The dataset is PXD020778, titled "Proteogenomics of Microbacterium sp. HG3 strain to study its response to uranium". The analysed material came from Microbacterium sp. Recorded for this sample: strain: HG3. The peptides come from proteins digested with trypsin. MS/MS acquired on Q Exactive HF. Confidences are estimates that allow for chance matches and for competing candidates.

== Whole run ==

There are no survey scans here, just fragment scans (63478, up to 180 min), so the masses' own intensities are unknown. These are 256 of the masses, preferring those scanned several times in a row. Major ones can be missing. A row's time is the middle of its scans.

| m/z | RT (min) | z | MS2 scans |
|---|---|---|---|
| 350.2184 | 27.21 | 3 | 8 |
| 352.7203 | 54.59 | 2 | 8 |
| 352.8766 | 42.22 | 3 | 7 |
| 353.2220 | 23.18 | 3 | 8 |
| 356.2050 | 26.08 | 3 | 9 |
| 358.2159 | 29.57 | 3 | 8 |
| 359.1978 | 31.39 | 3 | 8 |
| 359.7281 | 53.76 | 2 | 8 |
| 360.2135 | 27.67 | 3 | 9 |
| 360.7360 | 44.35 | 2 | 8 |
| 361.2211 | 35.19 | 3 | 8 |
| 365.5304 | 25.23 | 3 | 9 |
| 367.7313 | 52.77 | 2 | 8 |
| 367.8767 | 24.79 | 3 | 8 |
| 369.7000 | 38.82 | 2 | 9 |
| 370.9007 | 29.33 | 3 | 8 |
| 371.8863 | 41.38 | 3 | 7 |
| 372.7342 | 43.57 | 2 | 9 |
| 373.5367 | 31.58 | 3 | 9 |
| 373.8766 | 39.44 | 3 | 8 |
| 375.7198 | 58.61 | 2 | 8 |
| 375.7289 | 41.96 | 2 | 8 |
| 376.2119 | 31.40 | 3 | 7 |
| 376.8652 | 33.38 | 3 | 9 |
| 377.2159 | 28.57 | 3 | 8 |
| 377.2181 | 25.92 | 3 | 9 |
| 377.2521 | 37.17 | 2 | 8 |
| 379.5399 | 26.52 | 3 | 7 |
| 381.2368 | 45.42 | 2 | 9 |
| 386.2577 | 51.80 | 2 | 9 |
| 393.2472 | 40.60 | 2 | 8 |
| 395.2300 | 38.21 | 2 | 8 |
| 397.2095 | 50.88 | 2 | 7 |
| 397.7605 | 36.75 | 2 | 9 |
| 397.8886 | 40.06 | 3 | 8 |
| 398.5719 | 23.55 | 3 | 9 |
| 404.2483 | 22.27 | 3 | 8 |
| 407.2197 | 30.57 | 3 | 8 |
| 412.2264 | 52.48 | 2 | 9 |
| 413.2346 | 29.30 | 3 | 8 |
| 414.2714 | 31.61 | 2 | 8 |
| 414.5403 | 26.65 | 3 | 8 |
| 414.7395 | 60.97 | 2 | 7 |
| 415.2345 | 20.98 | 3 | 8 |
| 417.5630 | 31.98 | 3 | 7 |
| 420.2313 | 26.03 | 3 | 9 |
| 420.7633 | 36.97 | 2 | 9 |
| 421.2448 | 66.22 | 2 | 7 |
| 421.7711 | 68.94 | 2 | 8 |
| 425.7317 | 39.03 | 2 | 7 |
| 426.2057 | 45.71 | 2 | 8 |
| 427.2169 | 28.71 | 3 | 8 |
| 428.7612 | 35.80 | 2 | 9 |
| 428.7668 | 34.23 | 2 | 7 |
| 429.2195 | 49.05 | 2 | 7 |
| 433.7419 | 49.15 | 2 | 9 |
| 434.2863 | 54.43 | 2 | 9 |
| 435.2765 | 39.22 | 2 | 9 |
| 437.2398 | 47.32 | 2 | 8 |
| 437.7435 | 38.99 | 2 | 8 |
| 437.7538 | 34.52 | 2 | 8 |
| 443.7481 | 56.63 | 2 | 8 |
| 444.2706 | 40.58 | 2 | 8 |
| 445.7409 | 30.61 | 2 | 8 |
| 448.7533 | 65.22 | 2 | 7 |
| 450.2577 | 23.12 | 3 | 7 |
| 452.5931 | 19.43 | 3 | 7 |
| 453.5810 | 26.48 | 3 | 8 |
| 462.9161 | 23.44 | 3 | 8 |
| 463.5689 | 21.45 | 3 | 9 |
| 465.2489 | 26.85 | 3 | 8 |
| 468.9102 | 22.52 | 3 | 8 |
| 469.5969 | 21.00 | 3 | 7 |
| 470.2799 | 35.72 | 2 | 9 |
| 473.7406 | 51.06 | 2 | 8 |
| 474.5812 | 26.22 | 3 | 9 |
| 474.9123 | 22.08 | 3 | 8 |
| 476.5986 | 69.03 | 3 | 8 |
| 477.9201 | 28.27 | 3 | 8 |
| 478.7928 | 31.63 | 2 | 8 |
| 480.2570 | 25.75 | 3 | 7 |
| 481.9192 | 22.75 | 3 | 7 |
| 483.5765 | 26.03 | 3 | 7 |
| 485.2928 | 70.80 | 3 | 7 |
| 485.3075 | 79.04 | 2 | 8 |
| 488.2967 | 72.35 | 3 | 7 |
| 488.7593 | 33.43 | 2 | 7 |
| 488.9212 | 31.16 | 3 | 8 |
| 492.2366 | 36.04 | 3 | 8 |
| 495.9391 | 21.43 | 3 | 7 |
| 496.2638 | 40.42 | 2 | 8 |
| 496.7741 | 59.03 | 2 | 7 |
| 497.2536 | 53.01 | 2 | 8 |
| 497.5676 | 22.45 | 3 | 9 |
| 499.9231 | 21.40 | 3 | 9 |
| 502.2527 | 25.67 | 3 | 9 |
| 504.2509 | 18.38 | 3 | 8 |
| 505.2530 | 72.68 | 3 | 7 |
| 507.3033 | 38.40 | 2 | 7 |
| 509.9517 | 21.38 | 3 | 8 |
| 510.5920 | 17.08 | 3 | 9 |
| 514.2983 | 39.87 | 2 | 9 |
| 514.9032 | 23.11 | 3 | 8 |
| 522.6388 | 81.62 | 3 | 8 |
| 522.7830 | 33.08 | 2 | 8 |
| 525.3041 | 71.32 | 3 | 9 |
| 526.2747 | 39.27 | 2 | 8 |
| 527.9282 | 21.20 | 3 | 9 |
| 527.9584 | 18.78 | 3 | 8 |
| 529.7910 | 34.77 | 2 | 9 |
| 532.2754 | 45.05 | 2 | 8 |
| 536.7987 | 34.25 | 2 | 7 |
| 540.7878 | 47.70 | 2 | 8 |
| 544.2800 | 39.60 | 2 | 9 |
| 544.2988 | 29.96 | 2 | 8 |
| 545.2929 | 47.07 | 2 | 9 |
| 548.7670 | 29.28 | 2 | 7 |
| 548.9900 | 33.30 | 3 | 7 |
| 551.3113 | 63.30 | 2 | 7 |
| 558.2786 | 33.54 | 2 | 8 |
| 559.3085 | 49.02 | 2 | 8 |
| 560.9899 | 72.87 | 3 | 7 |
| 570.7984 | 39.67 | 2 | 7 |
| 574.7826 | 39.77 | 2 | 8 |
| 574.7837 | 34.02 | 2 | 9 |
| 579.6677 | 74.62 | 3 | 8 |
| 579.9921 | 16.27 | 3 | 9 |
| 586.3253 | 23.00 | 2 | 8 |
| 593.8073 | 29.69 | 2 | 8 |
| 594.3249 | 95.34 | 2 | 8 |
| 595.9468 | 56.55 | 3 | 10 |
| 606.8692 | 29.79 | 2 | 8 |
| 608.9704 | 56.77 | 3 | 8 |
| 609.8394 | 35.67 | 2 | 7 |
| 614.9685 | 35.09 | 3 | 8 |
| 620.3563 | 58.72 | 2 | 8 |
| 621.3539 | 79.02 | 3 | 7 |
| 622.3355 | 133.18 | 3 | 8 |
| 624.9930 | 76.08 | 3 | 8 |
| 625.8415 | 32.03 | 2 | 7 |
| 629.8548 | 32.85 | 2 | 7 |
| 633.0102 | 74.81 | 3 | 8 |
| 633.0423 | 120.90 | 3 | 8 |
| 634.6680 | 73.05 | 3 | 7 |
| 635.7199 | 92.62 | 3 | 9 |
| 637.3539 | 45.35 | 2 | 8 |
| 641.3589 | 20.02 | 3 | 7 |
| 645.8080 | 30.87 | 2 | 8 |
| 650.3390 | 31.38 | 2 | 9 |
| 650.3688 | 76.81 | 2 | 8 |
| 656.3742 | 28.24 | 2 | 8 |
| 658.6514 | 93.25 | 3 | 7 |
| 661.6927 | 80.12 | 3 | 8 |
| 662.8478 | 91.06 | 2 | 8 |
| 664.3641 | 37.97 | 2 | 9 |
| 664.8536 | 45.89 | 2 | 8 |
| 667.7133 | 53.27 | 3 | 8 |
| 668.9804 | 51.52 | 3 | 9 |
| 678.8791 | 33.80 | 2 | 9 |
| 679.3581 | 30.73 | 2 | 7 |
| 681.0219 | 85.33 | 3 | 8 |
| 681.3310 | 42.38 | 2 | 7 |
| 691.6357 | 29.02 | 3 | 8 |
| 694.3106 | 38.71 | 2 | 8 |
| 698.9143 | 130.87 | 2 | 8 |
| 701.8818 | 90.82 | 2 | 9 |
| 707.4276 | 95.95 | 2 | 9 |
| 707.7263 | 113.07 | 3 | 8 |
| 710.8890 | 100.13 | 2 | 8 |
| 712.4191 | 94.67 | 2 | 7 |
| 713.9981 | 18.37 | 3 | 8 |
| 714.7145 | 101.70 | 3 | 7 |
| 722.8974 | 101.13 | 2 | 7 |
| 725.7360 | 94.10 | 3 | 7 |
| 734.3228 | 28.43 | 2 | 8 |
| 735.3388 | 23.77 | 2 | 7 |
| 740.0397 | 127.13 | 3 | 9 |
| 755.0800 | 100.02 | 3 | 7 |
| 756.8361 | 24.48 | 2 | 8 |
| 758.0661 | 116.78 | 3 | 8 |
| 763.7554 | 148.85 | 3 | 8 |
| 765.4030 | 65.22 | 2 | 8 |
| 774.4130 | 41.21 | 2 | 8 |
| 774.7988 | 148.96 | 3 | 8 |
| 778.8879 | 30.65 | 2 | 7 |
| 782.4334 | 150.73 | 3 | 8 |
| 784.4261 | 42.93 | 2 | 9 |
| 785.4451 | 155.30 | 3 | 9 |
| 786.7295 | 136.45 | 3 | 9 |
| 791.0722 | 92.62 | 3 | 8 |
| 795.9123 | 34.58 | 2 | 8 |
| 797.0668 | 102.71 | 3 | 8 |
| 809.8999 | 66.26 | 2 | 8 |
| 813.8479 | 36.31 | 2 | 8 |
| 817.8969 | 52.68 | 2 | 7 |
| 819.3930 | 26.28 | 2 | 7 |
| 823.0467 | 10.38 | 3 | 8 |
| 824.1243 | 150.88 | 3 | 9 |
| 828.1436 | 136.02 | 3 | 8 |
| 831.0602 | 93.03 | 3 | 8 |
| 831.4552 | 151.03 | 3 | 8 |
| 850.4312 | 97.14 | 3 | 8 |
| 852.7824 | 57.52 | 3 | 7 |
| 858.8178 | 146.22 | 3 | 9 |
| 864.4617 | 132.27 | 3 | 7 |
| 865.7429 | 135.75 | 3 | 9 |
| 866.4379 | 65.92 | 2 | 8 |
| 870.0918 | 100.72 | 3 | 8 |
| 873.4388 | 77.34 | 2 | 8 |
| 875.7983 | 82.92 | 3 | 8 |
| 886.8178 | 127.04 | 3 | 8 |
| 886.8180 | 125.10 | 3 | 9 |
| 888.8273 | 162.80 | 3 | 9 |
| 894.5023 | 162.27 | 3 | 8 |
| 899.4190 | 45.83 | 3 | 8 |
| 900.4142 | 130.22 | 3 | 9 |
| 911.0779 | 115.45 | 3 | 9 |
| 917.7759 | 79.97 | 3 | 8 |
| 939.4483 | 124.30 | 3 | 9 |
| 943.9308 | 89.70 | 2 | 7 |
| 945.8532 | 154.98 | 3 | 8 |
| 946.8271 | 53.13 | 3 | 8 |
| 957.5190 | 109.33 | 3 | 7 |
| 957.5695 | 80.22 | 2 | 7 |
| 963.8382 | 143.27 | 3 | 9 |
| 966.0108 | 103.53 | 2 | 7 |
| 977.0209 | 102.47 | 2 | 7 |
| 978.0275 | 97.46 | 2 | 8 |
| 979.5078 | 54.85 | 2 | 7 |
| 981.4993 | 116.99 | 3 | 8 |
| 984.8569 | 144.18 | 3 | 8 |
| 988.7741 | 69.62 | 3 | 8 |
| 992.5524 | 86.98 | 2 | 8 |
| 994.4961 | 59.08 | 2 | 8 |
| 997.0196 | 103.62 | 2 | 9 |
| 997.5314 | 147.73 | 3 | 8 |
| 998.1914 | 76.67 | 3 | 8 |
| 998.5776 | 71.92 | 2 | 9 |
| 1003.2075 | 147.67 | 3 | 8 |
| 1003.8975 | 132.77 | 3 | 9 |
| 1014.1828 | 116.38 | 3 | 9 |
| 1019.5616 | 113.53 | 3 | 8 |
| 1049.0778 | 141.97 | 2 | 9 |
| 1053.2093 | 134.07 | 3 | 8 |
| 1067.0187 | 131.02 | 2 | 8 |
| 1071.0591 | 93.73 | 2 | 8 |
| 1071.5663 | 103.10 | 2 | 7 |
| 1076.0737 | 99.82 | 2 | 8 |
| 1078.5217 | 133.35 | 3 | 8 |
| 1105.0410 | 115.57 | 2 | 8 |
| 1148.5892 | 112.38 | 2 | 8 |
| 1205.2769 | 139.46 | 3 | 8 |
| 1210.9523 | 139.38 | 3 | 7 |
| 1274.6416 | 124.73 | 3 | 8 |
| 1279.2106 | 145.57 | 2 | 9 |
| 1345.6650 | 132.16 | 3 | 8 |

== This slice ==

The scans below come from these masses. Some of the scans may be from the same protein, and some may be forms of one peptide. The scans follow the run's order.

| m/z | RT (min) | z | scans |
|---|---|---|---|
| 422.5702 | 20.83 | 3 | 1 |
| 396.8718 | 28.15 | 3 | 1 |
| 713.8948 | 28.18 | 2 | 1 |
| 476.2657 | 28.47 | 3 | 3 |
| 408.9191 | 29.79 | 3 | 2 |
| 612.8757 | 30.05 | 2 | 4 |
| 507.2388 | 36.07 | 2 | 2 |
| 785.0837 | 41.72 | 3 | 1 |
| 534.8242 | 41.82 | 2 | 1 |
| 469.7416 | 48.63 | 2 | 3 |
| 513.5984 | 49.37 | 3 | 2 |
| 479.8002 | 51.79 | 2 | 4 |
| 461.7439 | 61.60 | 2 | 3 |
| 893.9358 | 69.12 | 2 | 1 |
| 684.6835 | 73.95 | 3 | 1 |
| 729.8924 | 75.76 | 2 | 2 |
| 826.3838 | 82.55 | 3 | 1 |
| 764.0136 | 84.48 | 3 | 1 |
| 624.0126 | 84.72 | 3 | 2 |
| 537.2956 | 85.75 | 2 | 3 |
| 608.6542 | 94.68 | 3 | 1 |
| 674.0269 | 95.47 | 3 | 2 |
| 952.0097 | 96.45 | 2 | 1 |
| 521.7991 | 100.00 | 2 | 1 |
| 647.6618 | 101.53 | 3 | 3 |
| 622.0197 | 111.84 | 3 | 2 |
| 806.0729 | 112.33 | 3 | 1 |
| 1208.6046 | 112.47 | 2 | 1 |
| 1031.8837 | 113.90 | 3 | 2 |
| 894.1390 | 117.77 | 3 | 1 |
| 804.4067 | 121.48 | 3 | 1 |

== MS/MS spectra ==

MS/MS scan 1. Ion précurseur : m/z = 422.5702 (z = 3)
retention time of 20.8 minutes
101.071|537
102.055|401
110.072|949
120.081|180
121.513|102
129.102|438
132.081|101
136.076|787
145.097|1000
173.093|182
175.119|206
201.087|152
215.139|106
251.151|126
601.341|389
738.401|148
Peptide candidates: {"TAELLHAQVQR": "very likely, 90%"}
Ions assigned: y1 (175.119); y5 (601.341); y6 (738.401); b2 (173.093); a2 (145.097); int. AE (201.087); int. LH (251.151); imm Q (101.071); imm E (102.055); imm H (110.072)

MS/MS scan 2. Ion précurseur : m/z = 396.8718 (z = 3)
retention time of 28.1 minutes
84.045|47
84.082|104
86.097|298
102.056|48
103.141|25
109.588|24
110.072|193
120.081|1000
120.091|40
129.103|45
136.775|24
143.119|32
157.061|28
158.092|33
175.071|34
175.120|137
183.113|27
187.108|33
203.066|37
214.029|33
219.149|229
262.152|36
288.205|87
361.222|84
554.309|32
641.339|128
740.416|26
Peptide candidates: {"FVSDVSHELR": "near certain, 99%"}
Ions assigned: y1 (175.120); y2 (288.205); y4 (554.309); y5 (641.339); y6 (740.416); y1-NH3 (158.092); a2 (219.149); int. SD-CO (175.071); int. VS (187.108); int. SD (203.066); imm E-H2O (84.045); imm L/I (86.097); imm E (102.056); imm H (110.072); imm F (120.081)

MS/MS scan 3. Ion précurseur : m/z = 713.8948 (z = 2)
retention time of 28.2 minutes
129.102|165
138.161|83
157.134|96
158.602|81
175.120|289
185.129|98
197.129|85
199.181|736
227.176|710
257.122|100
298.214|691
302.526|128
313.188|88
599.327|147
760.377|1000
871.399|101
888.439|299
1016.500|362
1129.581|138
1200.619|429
Peptide candidates: {"IIAIQQPHTYSR": "near certain, 99%"}
Ions assigned: y1 (175.120); y6 (760.377); y7 (888.439); y8 (1016.500); y9 (1129.581); y10 (1200.619); b2 (227.176); b3 (298.214); a2 (199.181); int. IA-CO (157.134); int. IA (185.129); int. AIQ (313.188)

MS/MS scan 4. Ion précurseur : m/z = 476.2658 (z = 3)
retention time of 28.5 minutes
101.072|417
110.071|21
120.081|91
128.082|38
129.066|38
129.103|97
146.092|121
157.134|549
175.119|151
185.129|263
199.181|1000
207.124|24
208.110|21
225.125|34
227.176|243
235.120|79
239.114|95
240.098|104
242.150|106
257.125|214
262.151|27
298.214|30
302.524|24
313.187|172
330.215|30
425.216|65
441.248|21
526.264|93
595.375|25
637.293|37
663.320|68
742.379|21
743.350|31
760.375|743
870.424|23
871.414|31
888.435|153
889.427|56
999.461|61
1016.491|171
Same neutral mass as scan 3, at another charge and at about the same time. Recurring here: that scan's b2, b3, y1, y6, y7 and y8.
Peptide candidates: {"IIAIQQPHTYSR": "near certain, 99%"}
Ions assigned: y1 (175.119); y2 (262.151); y3 (425.216); y4 (526.264); y5 (663.320); y6 (760.375); y7 (888.435); y8 (1016.491); b2 (227.176); b3 (298.214); y6-NH3 (743.350); y7-H2O (870.424); y7-NH3 (871.414); y8-NH3 (999.461); a2 (199.181); int. IA-CO (157.134); int. IA (185.129); int. PH-CO (207.124); int. PH (235.120); int. HT (239.114); int. IQ (242.150); int. QQ (257.125); int. AIQ (313.187); int. AIQQ (441.248); imm Q (101.072); imm H (110.071)

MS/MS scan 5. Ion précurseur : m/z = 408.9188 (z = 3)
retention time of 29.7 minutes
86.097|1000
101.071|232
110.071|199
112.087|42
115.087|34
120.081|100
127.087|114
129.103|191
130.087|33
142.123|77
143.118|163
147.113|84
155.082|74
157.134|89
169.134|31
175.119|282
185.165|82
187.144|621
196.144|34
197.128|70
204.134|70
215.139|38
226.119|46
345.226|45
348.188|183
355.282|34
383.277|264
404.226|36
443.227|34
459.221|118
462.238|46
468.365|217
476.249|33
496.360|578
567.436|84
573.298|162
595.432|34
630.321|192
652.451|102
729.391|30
Peptide candidates: {"RLLIVGPQGSGK": "near certain, 99%"}
Ions assigned: y1 (147.113); y2 (204.134); y4 (348.188); y5 (476.249); y6 (573.298); y7 (630.321); y8 (729.391); b3 (383.277); b4 (496.360); b5 (595.432); b6 (652.451); y1-H2O (129.103); y1-NH3 (130.087); y5-NH3 (459.221); b2-NH3++ (127.087); a3 (355.282); a4 (468.365); a5 (567.436); int. GP (155.082); int. PQ (226.119); imm L/I (86.097); imm Q (101.071); imm R-NH3 (112.087)

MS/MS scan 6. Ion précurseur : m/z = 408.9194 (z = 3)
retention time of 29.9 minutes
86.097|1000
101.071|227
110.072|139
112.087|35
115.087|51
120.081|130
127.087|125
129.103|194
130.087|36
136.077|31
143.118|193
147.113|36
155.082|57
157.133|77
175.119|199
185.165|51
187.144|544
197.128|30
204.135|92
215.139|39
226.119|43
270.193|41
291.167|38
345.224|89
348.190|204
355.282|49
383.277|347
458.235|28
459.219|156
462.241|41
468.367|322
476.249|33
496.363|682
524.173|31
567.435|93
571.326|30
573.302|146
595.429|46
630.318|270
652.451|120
Same precursor as scan 5 and at about the same time. Recurring here: that scan's b5, b6, y1, y2, y4, y5, y6 and y7.
Peptide candidates: {"RLLIVGPQGSGK": "near certain, 99%"}
Ions assigned: y1 (147.113); y2 (204.135); y3 (291.167); y4 (348.190); y5 (476.249); y6 (573.302); y7 (630.318); b2 (270.193); b3 (383.277); b4 (496.363); b5 (595.429); b6 (652.451); y1-H2O (129.103); y1-NH3 (130.087); y5-H2O (458.235); y5-NH3 (459.219); b2-NH3++ (127.087); a3 (355.282); a4 (468.367); a5 (567.435); int. GP (155.082); int. PQ (226.119); imm L/I (86.097); imm Q (101.071); imm R-NH3 (112.087)

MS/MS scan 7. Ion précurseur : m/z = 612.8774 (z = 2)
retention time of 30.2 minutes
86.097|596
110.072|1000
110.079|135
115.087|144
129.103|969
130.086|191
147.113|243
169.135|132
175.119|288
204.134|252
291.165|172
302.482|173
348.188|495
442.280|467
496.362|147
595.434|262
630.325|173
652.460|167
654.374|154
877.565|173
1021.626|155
Same neutral mass as scan 6, at another charge and at about the same time. The peaks in common include that scan's b4, b5, b6, y1, y2, y3, y4 and y7.
Peptide candidates: {"RLLIVGPQGSGK": "near certain, 99%"}
Ions assigned: y1 (147.113); y2 (204.134); y3 (291.165); y4 (348.188); y7 (630.325); b4 (496.362); b5 (595.434); b6 (652.460); b8 (877.565); b10 (1021.626); y1-H2O (129.103); y1-NH3 (130.086); imm L/I (86.097)

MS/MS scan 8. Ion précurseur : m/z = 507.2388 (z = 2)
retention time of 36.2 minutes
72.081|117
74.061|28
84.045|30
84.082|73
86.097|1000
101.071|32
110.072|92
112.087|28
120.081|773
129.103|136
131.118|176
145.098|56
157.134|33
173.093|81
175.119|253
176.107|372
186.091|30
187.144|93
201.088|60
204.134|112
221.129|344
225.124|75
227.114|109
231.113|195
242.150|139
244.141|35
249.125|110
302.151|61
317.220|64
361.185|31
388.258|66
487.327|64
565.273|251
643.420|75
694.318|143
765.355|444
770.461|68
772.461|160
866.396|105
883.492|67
Peptide candidates: {"FTAEGFGER": "near certain, 99%"}
Ions assigned: y1 (175.119); y3 (361.185); y5 (565.273); y6 (694.318); y7 (765.355); y8 (866.396); b2 (249.125); b2-H2O (231.113); b3-H2O (302.151); a2 (221.129); int. TA-CO (145.098); int. TA (173.093); int. AE (201.088); imm T (74.061); imm E-H2O (84.045); imm R-NH3 (112.087); imm F (120.081)
Likely co-fragmented peptide: IQEGVVALGK [z=2] - y2 (204.134); b2 (242.150); y3 (317.220); y4 (388.258); y5 (487.327); y7 (643.420); y8 (772.461)

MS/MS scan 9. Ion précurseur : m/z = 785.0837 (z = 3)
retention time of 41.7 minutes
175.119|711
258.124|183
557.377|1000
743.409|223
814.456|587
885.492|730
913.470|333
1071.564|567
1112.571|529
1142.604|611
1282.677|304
Peptide candidates: {"RVITNAEEAQVAWAATNPQKR": "very likely, 90%"}
Ions assigned: y1 (175.119); y6 (743.409); y7 (814.456); y8 (885.492); y9 (1071.564); y10 (1142.604); b8 (913.470); b10 (1112.571); b12 (1282.677); int. AW (258.124)

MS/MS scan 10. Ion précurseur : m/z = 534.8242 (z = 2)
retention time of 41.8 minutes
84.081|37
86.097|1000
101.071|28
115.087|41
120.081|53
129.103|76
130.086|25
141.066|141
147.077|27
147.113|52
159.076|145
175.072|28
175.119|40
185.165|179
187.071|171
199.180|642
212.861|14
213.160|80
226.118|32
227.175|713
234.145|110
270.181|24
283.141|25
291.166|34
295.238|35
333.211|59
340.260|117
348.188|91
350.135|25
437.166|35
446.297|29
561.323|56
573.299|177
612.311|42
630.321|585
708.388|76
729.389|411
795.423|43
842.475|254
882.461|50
Compared with scan 5, the neutral mass is about 156.10 Da lighter. The peaks in common include that scan's y1, y4, y6, y7 and y8. Moved by the same mass: scan 5's b3 to 227.175 (b2 here), b4 to 340.260 (b3 here).
Peptide candidates: {"LLIVGPQGSGK": "near certain, 99%"}
Ions assigned: y1 (147.113); y3 (291.166); y4 (348.188); y6 (573.299); y7 (630.321); y8 (729.389); y9 (842.475); b2 (227.175); b3 (340.260); y1-H2O (129.103); y1-NH3 (130.086); y7-H2O (612.311); a2 (199.180); int. IV-CO (185.165); int. IV (213.160); int. PQ (226.118); int. IVG (270.181); int. GPQ (283.141); imm K-NH3 (84.081); imm L/I (86.097); imm Q (101.071)
Likely co-fragmented peptide: ADSSFDIVSK [z=2] - b2 (187.071); y2 (234.145); y3 (333.211); y4 (446.297); y5 (561.323); y6 (708.388); y7 (795.423); y8 (882.461)

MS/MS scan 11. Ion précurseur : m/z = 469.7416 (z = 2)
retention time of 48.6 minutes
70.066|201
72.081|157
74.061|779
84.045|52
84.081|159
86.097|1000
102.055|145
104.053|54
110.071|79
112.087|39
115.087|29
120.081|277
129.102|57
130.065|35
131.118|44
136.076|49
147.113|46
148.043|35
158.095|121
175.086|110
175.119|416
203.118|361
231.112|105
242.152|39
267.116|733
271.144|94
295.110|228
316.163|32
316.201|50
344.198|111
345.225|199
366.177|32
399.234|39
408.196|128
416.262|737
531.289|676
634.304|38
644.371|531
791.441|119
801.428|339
Peptide candidates: {"M[Oxidation]FLDAGIR": "near certain, 99%"}
Ions assigned: y1 (175.119); y3 (345.225); y4 (416.262); y5 (531.289); y6 (644.371); y7 (791.441); b2 (295.110); b3 (408.196); y1-NH3 (158.095); y4-NH3 (399.234); b2-CH4SO (231.112); b3-CH4SO (344.198); a2 (267.116); int. AGI (242.152); imm L/I (86.097); imm M (104.053); imm R-NH3 (112.087); imm F (120.081)

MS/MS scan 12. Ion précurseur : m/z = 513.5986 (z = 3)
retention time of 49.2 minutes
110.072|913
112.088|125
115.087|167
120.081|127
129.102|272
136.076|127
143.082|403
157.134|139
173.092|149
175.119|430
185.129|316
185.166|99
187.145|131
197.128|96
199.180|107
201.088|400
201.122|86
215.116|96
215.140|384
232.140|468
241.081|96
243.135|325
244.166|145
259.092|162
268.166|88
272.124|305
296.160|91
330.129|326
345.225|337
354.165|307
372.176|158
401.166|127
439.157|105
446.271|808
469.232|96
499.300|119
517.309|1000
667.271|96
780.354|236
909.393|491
Peptide candidates: {"LEVHGEDELATLGR": "near certain, 99%"}
Ions assigned: y1 (175.119); y2 (232.140); y3 (345.225); y4 (446.271); y5 (517.309); b2 (243.135); b7 (780.354); b8 (909.393); y2-NH3 (215.116); y5-H2O (499.300); a2 (215.140); int. LA-CO (157.134); int. AT (173.092); int. LA (185.129); int. HGED (439.157); imm H (110.072); imm R-NH3 (112.088)

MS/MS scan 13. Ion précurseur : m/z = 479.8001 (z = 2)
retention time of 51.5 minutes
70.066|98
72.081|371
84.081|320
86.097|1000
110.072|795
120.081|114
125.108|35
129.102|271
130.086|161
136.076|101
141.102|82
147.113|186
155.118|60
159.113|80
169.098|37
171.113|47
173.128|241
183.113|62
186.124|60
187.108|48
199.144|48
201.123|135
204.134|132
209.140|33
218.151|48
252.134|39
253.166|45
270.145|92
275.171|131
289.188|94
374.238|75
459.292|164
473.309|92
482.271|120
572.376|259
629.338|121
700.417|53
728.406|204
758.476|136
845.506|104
Peptide candidates: {"LSSVLGLAAK": "near certain, 99%"}
Ions assigned: y1 (147.113); y2 (218.151); y3 (289.188); y5 (459.292); y6 (572.376); y8 (758.476); y9 (845.506); b2 (201.123); y1-H2O (129.102); y1-NH3 (130.086); b2-H2O (183.113); b3-H2O (270.145); a2 (173.128); int. SV-CO (159.113); int. SV-H2O (169.098); int. LG (171.113); int. SV (187.108); imm V (72.081); imm K-NH3 (84.081); imm L/I (86.097)

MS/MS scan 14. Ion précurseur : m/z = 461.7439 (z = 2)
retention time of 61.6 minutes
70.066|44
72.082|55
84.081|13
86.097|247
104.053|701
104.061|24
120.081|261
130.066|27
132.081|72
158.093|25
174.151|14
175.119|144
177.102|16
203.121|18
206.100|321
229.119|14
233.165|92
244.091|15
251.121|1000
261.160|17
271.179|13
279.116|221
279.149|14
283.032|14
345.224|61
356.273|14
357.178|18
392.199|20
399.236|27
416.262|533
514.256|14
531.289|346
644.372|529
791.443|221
Relative to scan 11, the neutral mass is about 16.00 Da lighter. The peaks in common include that scan's y1, y3, y4, y5, y6 and y7. Moved by the same mass: that scan's b2 to 279.116, b3 to 392.199.
Peptide candidates: {"MFLDAGIR": "near certain, 99%"}
Ions assigned: y1 (175.119); y3 (345.224); y4 (416.262); y5 (531.289); y6 (644.372); y7 (791.443); b2 (279.116); b3 (392.199); y1-NH3 (158.093); y2-NH3 (271.179); y4-NH3 (399.236); a2 (251.121); int. LD (229.119); int. FL-CO (233.165); int. DAG (244.091); int. FL (261.160); int. LDAG (357.178); imm L/I (86.097); imm M (104.053); imm F (120.081)

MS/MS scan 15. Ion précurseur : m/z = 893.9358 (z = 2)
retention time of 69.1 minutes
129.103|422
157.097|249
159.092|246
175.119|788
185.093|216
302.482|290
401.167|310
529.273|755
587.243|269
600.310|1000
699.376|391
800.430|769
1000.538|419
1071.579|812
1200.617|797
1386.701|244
Peptide candidates: {"SPTDWEASITVAPEQR": "near certain, 99%"}
Ions assigned: y1 (175.119); y4 (529.273); y5 (600.310); y6 (699.376); y7 (800.430); y9 (1000.538); y10 (1071.579); y11 (1200.617); y12 (1386.701); b2 (185.093); b4 (401.167); b5 (587.243); a2 (157.097); imm W (159.092)

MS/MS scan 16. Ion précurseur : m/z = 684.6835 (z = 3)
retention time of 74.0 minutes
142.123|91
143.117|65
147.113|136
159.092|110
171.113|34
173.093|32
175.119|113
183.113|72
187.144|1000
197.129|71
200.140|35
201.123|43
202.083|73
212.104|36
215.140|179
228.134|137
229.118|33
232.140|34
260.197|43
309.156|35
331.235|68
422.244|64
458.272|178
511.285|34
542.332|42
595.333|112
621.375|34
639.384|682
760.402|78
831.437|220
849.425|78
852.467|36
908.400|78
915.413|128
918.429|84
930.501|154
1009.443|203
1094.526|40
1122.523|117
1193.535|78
Peptide candidates: {"TIAERYDC[Carbamidomethyl]IVADQWALK": "very likely, 90%"}
Ions assigned: y1 (147.113); y2 (260.197); y3 (331.235); y6 (760.402); y7 (831.437); y8 (930.501); b2 (215.140); b7 (849.425); b8 (1009.443); b9 (1122.523); b2-H2O (197.129); a2 (187.144); a9 (1094.526); int. VA-CO (143.117); int. VA (171.113); imm W (159.092)
Likely co-fragmented peptide: AGVVESGEADLASNIPPNLAK [z=3] - b3 (228.134); y5 (542.332); y6 (639.384); b10 (915.413)

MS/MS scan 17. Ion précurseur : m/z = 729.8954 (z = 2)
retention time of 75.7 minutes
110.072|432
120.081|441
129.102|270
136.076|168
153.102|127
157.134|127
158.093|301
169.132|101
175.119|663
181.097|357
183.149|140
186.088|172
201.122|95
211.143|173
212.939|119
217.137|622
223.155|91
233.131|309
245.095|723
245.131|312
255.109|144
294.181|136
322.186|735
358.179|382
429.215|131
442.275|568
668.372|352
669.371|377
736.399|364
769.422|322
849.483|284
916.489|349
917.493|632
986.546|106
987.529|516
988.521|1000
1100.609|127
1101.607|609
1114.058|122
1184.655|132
Peptide candidates: {"MIVEHLSLVDFR": "very likely, 90%"}
Ions assigned: y1 (175.119); y2 (322.186); y6 (736.399); y7 (849.483); y8 (986.546); b2 (245.131); y1-NH3 (158.093); a2 (217.137); imm H (110.072); imm F (120.081)
Likely co-fragmented peptide: IPM[Oxidation]IAFTPEPGIR [z=2] - b2 (211.143); b3 (358.179); y4 (442.275); y6 (668.372); y7 (769.422); y8 (916.489); y9 (987.529); y10 (1100.609)

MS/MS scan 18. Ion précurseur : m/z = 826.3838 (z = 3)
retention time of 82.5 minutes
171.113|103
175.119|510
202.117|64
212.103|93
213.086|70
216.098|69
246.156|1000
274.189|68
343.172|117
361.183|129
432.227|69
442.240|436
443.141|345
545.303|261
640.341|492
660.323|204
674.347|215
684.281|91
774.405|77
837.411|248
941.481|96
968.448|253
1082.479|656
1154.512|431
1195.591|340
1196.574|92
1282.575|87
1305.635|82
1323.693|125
Peptide candidates: {"RGEVPTPDDDLQADMYELADAR": "near certain, 99%"}
Ions assigned: y1 (175.119); y2 (246.156); y3 (361.183); y5 (545.303); y6 (674.347); y7 (837.411); y8 (968.448); y10 (1154.512); y11 (1282.575); b3 (343.172); b4 (442.240); b6 (640.341); b10 (1082.479); int. PD (213.086); int. PDDD (443.141); int. PDDDLQ (684.281)

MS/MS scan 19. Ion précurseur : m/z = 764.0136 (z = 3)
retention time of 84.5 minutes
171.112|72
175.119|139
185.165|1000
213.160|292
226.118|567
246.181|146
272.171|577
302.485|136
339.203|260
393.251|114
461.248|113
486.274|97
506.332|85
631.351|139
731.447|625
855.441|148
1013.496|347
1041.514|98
Peptide candidates: unknown

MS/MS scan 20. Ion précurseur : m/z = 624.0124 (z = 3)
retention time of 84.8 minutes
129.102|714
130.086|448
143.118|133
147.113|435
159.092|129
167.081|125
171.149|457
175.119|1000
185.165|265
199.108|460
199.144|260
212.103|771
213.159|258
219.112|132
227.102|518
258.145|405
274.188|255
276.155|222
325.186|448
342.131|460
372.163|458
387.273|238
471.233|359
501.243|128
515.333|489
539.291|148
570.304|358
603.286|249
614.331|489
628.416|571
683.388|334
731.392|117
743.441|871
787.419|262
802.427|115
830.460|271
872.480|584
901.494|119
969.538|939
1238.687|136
Peptide candidates: {"YAHVVLFAPEDLQIVR": "near certain, 99%"}
Ions assigned: y1 (175.119); y2 (274.188); y3 (387.273); y4 (515.333); y5 (628.416); y6 (743.441); y7 (872.480); y8 (969.538); b3 (372.163); b4 (471.233); b5 (570.304); b6 (683.388); b7 (830.460); b8 (901.494); int. VV-CO (171.149); int. VL-CO (185.165); int. PE-CO (199.108); int. VV (199.144); int. VL (213.159); int. FA (219.112); int. PE (227.102); int. PED (342.131)

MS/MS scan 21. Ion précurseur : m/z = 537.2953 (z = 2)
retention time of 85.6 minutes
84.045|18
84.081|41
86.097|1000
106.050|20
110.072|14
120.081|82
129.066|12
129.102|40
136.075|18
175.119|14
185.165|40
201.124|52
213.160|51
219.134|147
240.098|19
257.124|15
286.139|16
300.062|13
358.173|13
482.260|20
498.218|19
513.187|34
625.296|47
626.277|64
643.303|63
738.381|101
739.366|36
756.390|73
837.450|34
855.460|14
Peptide candidates: no confident match

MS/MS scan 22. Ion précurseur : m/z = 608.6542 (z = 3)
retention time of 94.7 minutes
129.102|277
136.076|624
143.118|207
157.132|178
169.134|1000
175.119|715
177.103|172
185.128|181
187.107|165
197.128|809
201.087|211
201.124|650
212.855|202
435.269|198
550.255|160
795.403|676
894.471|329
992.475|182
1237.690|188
Peptide candidates: {"IAESYGIPVVSTGDIFR": "very likely, 90%"}
Ions assigned: y1 (175.119); y3 (435.269); y7 (795.403); y8 (894.471); b2 (185.128); a2 (157.132); int. PV-CO (169.134); int. VS (187.107); int. PV (197.128); int. AE (201.087); imm Y (136.076)

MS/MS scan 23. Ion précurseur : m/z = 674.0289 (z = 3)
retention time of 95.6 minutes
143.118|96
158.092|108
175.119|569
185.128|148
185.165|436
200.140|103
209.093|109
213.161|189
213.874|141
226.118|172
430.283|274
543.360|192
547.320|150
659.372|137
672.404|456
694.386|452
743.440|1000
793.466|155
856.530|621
Peptide candidates: {"GAKQEDYASTLIAEIALAR": "very likely, 90%"}
Ions assigned: y1 (175.119); y5 (543.360); y6 (672.404); y7 (743.440); y8 (856.530); y1-NH3 (158.092); int. IA (185.128); int. AK (200.140)

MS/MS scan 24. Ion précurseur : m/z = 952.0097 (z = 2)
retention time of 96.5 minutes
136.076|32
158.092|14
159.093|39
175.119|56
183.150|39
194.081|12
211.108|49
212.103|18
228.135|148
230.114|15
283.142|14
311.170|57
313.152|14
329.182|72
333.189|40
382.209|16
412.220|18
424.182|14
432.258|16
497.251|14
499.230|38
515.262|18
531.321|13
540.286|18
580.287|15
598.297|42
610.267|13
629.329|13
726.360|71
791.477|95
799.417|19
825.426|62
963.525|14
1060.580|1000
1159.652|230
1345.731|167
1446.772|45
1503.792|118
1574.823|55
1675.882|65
Peptide candidates: {"VQTAGTWVPGDFIVVASR": "near certain, 99%"}
Ions assigned: y1 (175.119); y3 (333.189); y4 (432.258); y5 (531.321); y7 (791.477); y9 (963.525); y10 (1060.580); y11 (1159.652); y12 (1345.731); y13 (1446.772); y14 (1503.792); y15 (1574.823); y16 (1675.882); b2 (228.135); b3 (329.182); y1-NH3 (158.092); b2-NH3 (211.108); b3-H2O (311.170); b4-H2O (382.209); b6-H2O (540.286); b7-H2O (726.360); b8-H2O (825.426); int. QT-H2O (212.103); int. QT (230.114); int. PGDFIV (629.329); imm W (159.093)

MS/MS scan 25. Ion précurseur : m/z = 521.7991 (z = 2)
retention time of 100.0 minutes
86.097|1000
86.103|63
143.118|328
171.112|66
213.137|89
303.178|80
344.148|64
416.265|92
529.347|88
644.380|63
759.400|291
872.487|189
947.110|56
Peptide candidates: {"GLIDDLLGAR": "near certain, 99%"}
Ions assigned: y3 (303.178); y4 (416.265); y5 (529.347); y6 (644.380); y7 (759.400); y8 (872.487); b2 (171.112); a2 (143.118); int. IDD (344.148); imm L/I (86.097)

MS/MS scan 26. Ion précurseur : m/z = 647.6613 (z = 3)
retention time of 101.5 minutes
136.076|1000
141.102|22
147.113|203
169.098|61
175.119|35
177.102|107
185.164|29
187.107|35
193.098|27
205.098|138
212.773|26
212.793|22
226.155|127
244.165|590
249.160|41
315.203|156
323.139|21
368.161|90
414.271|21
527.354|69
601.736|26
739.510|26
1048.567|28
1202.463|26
Peptide candidates: unknown

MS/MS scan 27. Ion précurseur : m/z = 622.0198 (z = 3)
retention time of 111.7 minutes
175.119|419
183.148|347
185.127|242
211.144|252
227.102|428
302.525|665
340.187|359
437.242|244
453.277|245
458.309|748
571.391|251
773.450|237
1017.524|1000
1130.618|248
Peptide candidates: {"IAPLPEIIDESDLAVLR": "very likely, 90%"}
Ions assigned: y1 (175.119); y4 (458.309); y5 (571.391); y7 (773.450); y9 (1017.524); y10 (1130.618); b2 (185.127); int. PL-CO (183.148); int. PL (211.144); int. PE (227.102); int. LPE (340.187); int. PLPE (437.242)

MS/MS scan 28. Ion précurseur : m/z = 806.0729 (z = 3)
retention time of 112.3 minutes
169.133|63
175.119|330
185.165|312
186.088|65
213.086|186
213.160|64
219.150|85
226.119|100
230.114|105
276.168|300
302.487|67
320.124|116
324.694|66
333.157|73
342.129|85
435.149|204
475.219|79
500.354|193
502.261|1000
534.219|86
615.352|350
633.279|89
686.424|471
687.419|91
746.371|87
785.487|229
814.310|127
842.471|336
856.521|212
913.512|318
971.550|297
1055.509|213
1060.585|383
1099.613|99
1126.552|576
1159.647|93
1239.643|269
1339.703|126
Peptide candidates: {"VIDGFDVPEDGATQDAVADLIVR isolated at M+1": "toss-up, 45%", "VIDGFDVPDEGATQDAVADLLVR isolated at M+1": "toss-up, 45%"}
More than one sequence is compatible with the scan.
Ions assigned for the first candidate: y1 (175.119); y4 (500.354); y6 (686.424); y7 (785.487); y8 (856.521); y9 (971.550); y10 (1099.613); b2 (213.160); b7 (746.371); a2 (185.165); int. GAT (230.114); int. DGF (320.124); int. PED (342.129); int. DGFD (435.149)

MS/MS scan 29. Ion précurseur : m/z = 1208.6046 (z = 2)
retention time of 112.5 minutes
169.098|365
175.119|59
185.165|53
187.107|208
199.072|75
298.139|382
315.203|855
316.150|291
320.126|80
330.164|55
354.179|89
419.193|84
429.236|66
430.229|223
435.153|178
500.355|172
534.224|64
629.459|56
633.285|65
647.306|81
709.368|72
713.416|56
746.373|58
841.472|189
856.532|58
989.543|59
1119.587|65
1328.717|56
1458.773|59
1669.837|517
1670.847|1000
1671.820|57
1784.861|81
Peptide candidates: {"VIDGFDVPDEGATQDAVADLLVR isolated at M+1": "toss-up, 45%", "VIDGFDVPEDGATQDAVADLIVR isolated at M+1": "toss-up, 40%"}
More than one sequence is compatible with the scan.
Ions assigned for the first candidate: y1 (175.119); y4 (500.355); y8 (856.532); y13 (1328.717); y16 (1669.837); b6 (647.306); b7 (746.373); a2 (185.165); y16 13C (1670.847)

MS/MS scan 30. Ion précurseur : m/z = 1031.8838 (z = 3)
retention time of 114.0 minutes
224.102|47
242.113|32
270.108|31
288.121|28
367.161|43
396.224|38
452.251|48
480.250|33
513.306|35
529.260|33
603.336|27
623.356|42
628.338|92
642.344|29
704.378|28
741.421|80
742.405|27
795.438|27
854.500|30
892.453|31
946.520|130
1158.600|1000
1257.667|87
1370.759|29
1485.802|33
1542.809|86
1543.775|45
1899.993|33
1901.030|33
Peptide candidates: {"EGTPLGQQVTAILDKGDLVPDELTSEIVR": "very likely, 90%"}
Ions assigned: y5 (603.336); y8 (946.520); y10 (1158.600); y11 (1257.667); y12 (1370.759); y13 (1485.802); y14 (1542.809); b3 (288.121); b3-H2O (270.108); b4-H2O (367.161); b5-H2O (480.250); b9-H2O (892.453); int. PLGQ (396.224); int. PLGQQV (623.356)

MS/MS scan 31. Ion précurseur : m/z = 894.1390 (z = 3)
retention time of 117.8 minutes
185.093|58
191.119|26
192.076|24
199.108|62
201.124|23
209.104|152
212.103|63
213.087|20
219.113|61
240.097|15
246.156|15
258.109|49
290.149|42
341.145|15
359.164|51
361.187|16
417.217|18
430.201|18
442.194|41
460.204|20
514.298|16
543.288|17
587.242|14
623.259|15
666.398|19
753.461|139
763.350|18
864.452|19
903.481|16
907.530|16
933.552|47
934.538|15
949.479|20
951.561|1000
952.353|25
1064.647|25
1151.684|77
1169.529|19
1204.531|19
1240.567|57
Peptide candidates: {"SSTTTYESAVAAAFAASLPTPSPLIAR": "very likely, 90%"}
Ions assigned: y2 (246.156); y7 (753.461); y9 (951.561); y10 (1064.647); y11 (1151.684); b12 (1169.529); b13 (1240.567); y9-H2O (933.552); y9-NH3 (934.538); b3-H2O (258.109); b5-H2O (460.204); int. PS (185.093); int. AF-CO (191.119); int. PT (199.108); int. SL (201.124); int. AF (219.113); int. AAF (290.149); int. AAAF (361.187)

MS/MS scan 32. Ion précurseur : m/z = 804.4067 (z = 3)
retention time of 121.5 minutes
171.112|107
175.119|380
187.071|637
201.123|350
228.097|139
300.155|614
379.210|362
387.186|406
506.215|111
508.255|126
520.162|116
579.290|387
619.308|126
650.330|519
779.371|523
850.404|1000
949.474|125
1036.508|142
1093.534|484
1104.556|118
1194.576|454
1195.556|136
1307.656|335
Peptide candidates: {"DALSPTSGYLVLTGSVAEAAEGFR": "near certain, 99%"}
Ions assigned: y1 (175.119); y3 (379.210); y4 (508.255); y5 (579.290); y6 (650.330); y7 (779.371); y8 (850.404); y9 (949.474); y10 (1036.508); y11 (1093.534); y12 (1194.576); y13 (1307.656); b2 (187.071); b3 (300.155); b4 (387.186); b11 (1104.556); int. VA (171.112); int. LS (201.123); int. PTSGYL (619.308)

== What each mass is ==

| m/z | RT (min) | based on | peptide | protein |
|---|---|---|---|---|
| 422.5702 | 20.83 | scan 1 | TAELLHAQVQR | Sensor histidine kinase MtrB (A0AAD3X467) |
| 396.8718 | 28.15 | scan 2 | FVSDVSHELR | Sensor histidine kinase MtrB (A0AAD3X467) |
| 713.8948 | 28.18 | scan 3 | IIAIQQPHTYSR | murC |
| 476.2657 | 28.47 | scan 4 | IIAIQQPHTYSR | murC |
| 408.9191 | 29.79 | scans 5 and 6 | RLLIVGPQGSGK | Adenylate kinase (A0ACD4B474) |
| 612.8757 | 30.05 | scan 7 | RLLIVGPQGSGK | Adenylate kinase (A0ACD4B474) |
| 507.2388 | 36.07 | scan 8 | FTAEGFGER | - |
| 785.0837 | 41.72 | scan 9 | RVITNAEEAQVAWAATNPQKR | - |
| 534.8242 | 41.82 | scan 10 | LLIVGPQGSGK | Adenylate kinase (A0ACD4B474) |
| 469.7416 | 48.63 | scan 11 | M[Oxidation]FLDAGIR | murC |
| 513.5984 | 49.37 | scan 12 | LEVHGEDELATLGR | Sensor histidine kinase MtrB (A0AAD3X467) |
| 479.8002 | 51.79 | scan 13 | LSSVLGLAAK | - |
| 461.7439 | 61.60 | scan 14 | MFLDAGIR | murC |
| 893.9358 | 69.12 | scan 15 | SPTDWEASITVAPEQR | - |
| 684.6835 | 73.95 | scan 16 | TIAERYDC[Carbamidomethyl]IVADQWALK | - |
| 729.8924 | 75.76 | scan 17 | MIVEHLSLVDFR | recF |
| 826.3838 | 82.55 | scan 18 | RGEVPTPDDDLQADMYELADAR | Heme chaperone HemW (A0A4Y4B2M6) |
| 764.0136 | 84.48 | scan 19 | unknown | - |
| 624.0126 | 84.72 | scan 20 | YAHVVLFAPEDLQIVR | recF |
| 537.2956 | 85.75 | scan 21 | unknown | - |
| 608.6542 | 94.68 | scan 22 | IAESYGIPVVSTGDIFR | Adenylate kinase (A0ACD4B474) |
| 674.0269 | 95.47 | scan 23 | GAKQEDYASTLIAEIALAR | Heme chaperone HemW (A0A4Y4B2M6) |
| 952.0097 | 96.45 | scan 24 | VQTAGTWVPGDFIVVASR | - |
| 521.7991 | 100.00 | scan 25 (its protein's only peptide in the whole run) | GLIDDLLGAR | PucR family transcriptional regulator (A0A4Y4B1X8) (rests on one peptide) |
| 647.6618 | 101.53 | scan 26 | unknown | - |
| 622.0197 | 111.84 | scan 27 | IAPLPEIIDESDLAVLR | - |
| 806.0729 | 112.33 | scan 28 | VIDGFDVPEDGATQDAVADLIVR isolated at M+1 (only a guess) | sigK, if the peptide is right |
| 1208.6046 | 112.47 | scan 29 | VIDGFDVPDEGATQDAVADLLVR isolated at M+1 (only a guess) | - |
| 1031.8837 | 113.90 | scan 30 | EGTPLGQQVTAILDKGDLVPDELTSEIVR | Adenylate kinase (A0ACD4B474) |
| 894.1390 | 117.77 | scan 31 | SSTTTYESAVAAAFAASLPTPSPLIAR | - |
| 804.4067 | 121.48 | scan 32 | DALSPTSGYLVLTGSVAEAAEGFR | - |

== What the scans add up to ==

- Scans 1, 2 and 12: 3 peptides of Sensor histidine kinase MtrB (F6W70_05975, A0AAD3X467, Microbacterium maritypicum). These scans cover residues 257-270, 296-305 and 332-342 of its 559 residues.
- Scans 3, 4, 11 and 14: 2 peptides of UDP-N-acetylmuramate--L-alanine ligase (murC, A0AAD3X627, Microbacterium maritypicum). These scans cover residues 33-40 and 357-368 of its 466 residues.
- Scans 5, 6, 7, 10, 22 and 30: 4 peptides of Adenylate kinase (NMQ05_14495, A0ACD4B474, Microbacterium maritypicum). These scans cover residues 6-17, 24-40 and 45-73 of its 201 residues.
- Scans 17 and 20: 2 peptides of DNA replication and repair protein RecF (recF, A0AAJ6AQ18, Microbacterium maritypicum). These scans cover residues 1-12 and 110-125 of its 397 residues.
- Scans 18 and 23: 2 peptides of Heme chaperone HemW (MLI01_09260, A0A4Y4B2M6, Microbacterium maritypicum). These scans cover residues 31-49 and 211-232 of its 379 residues.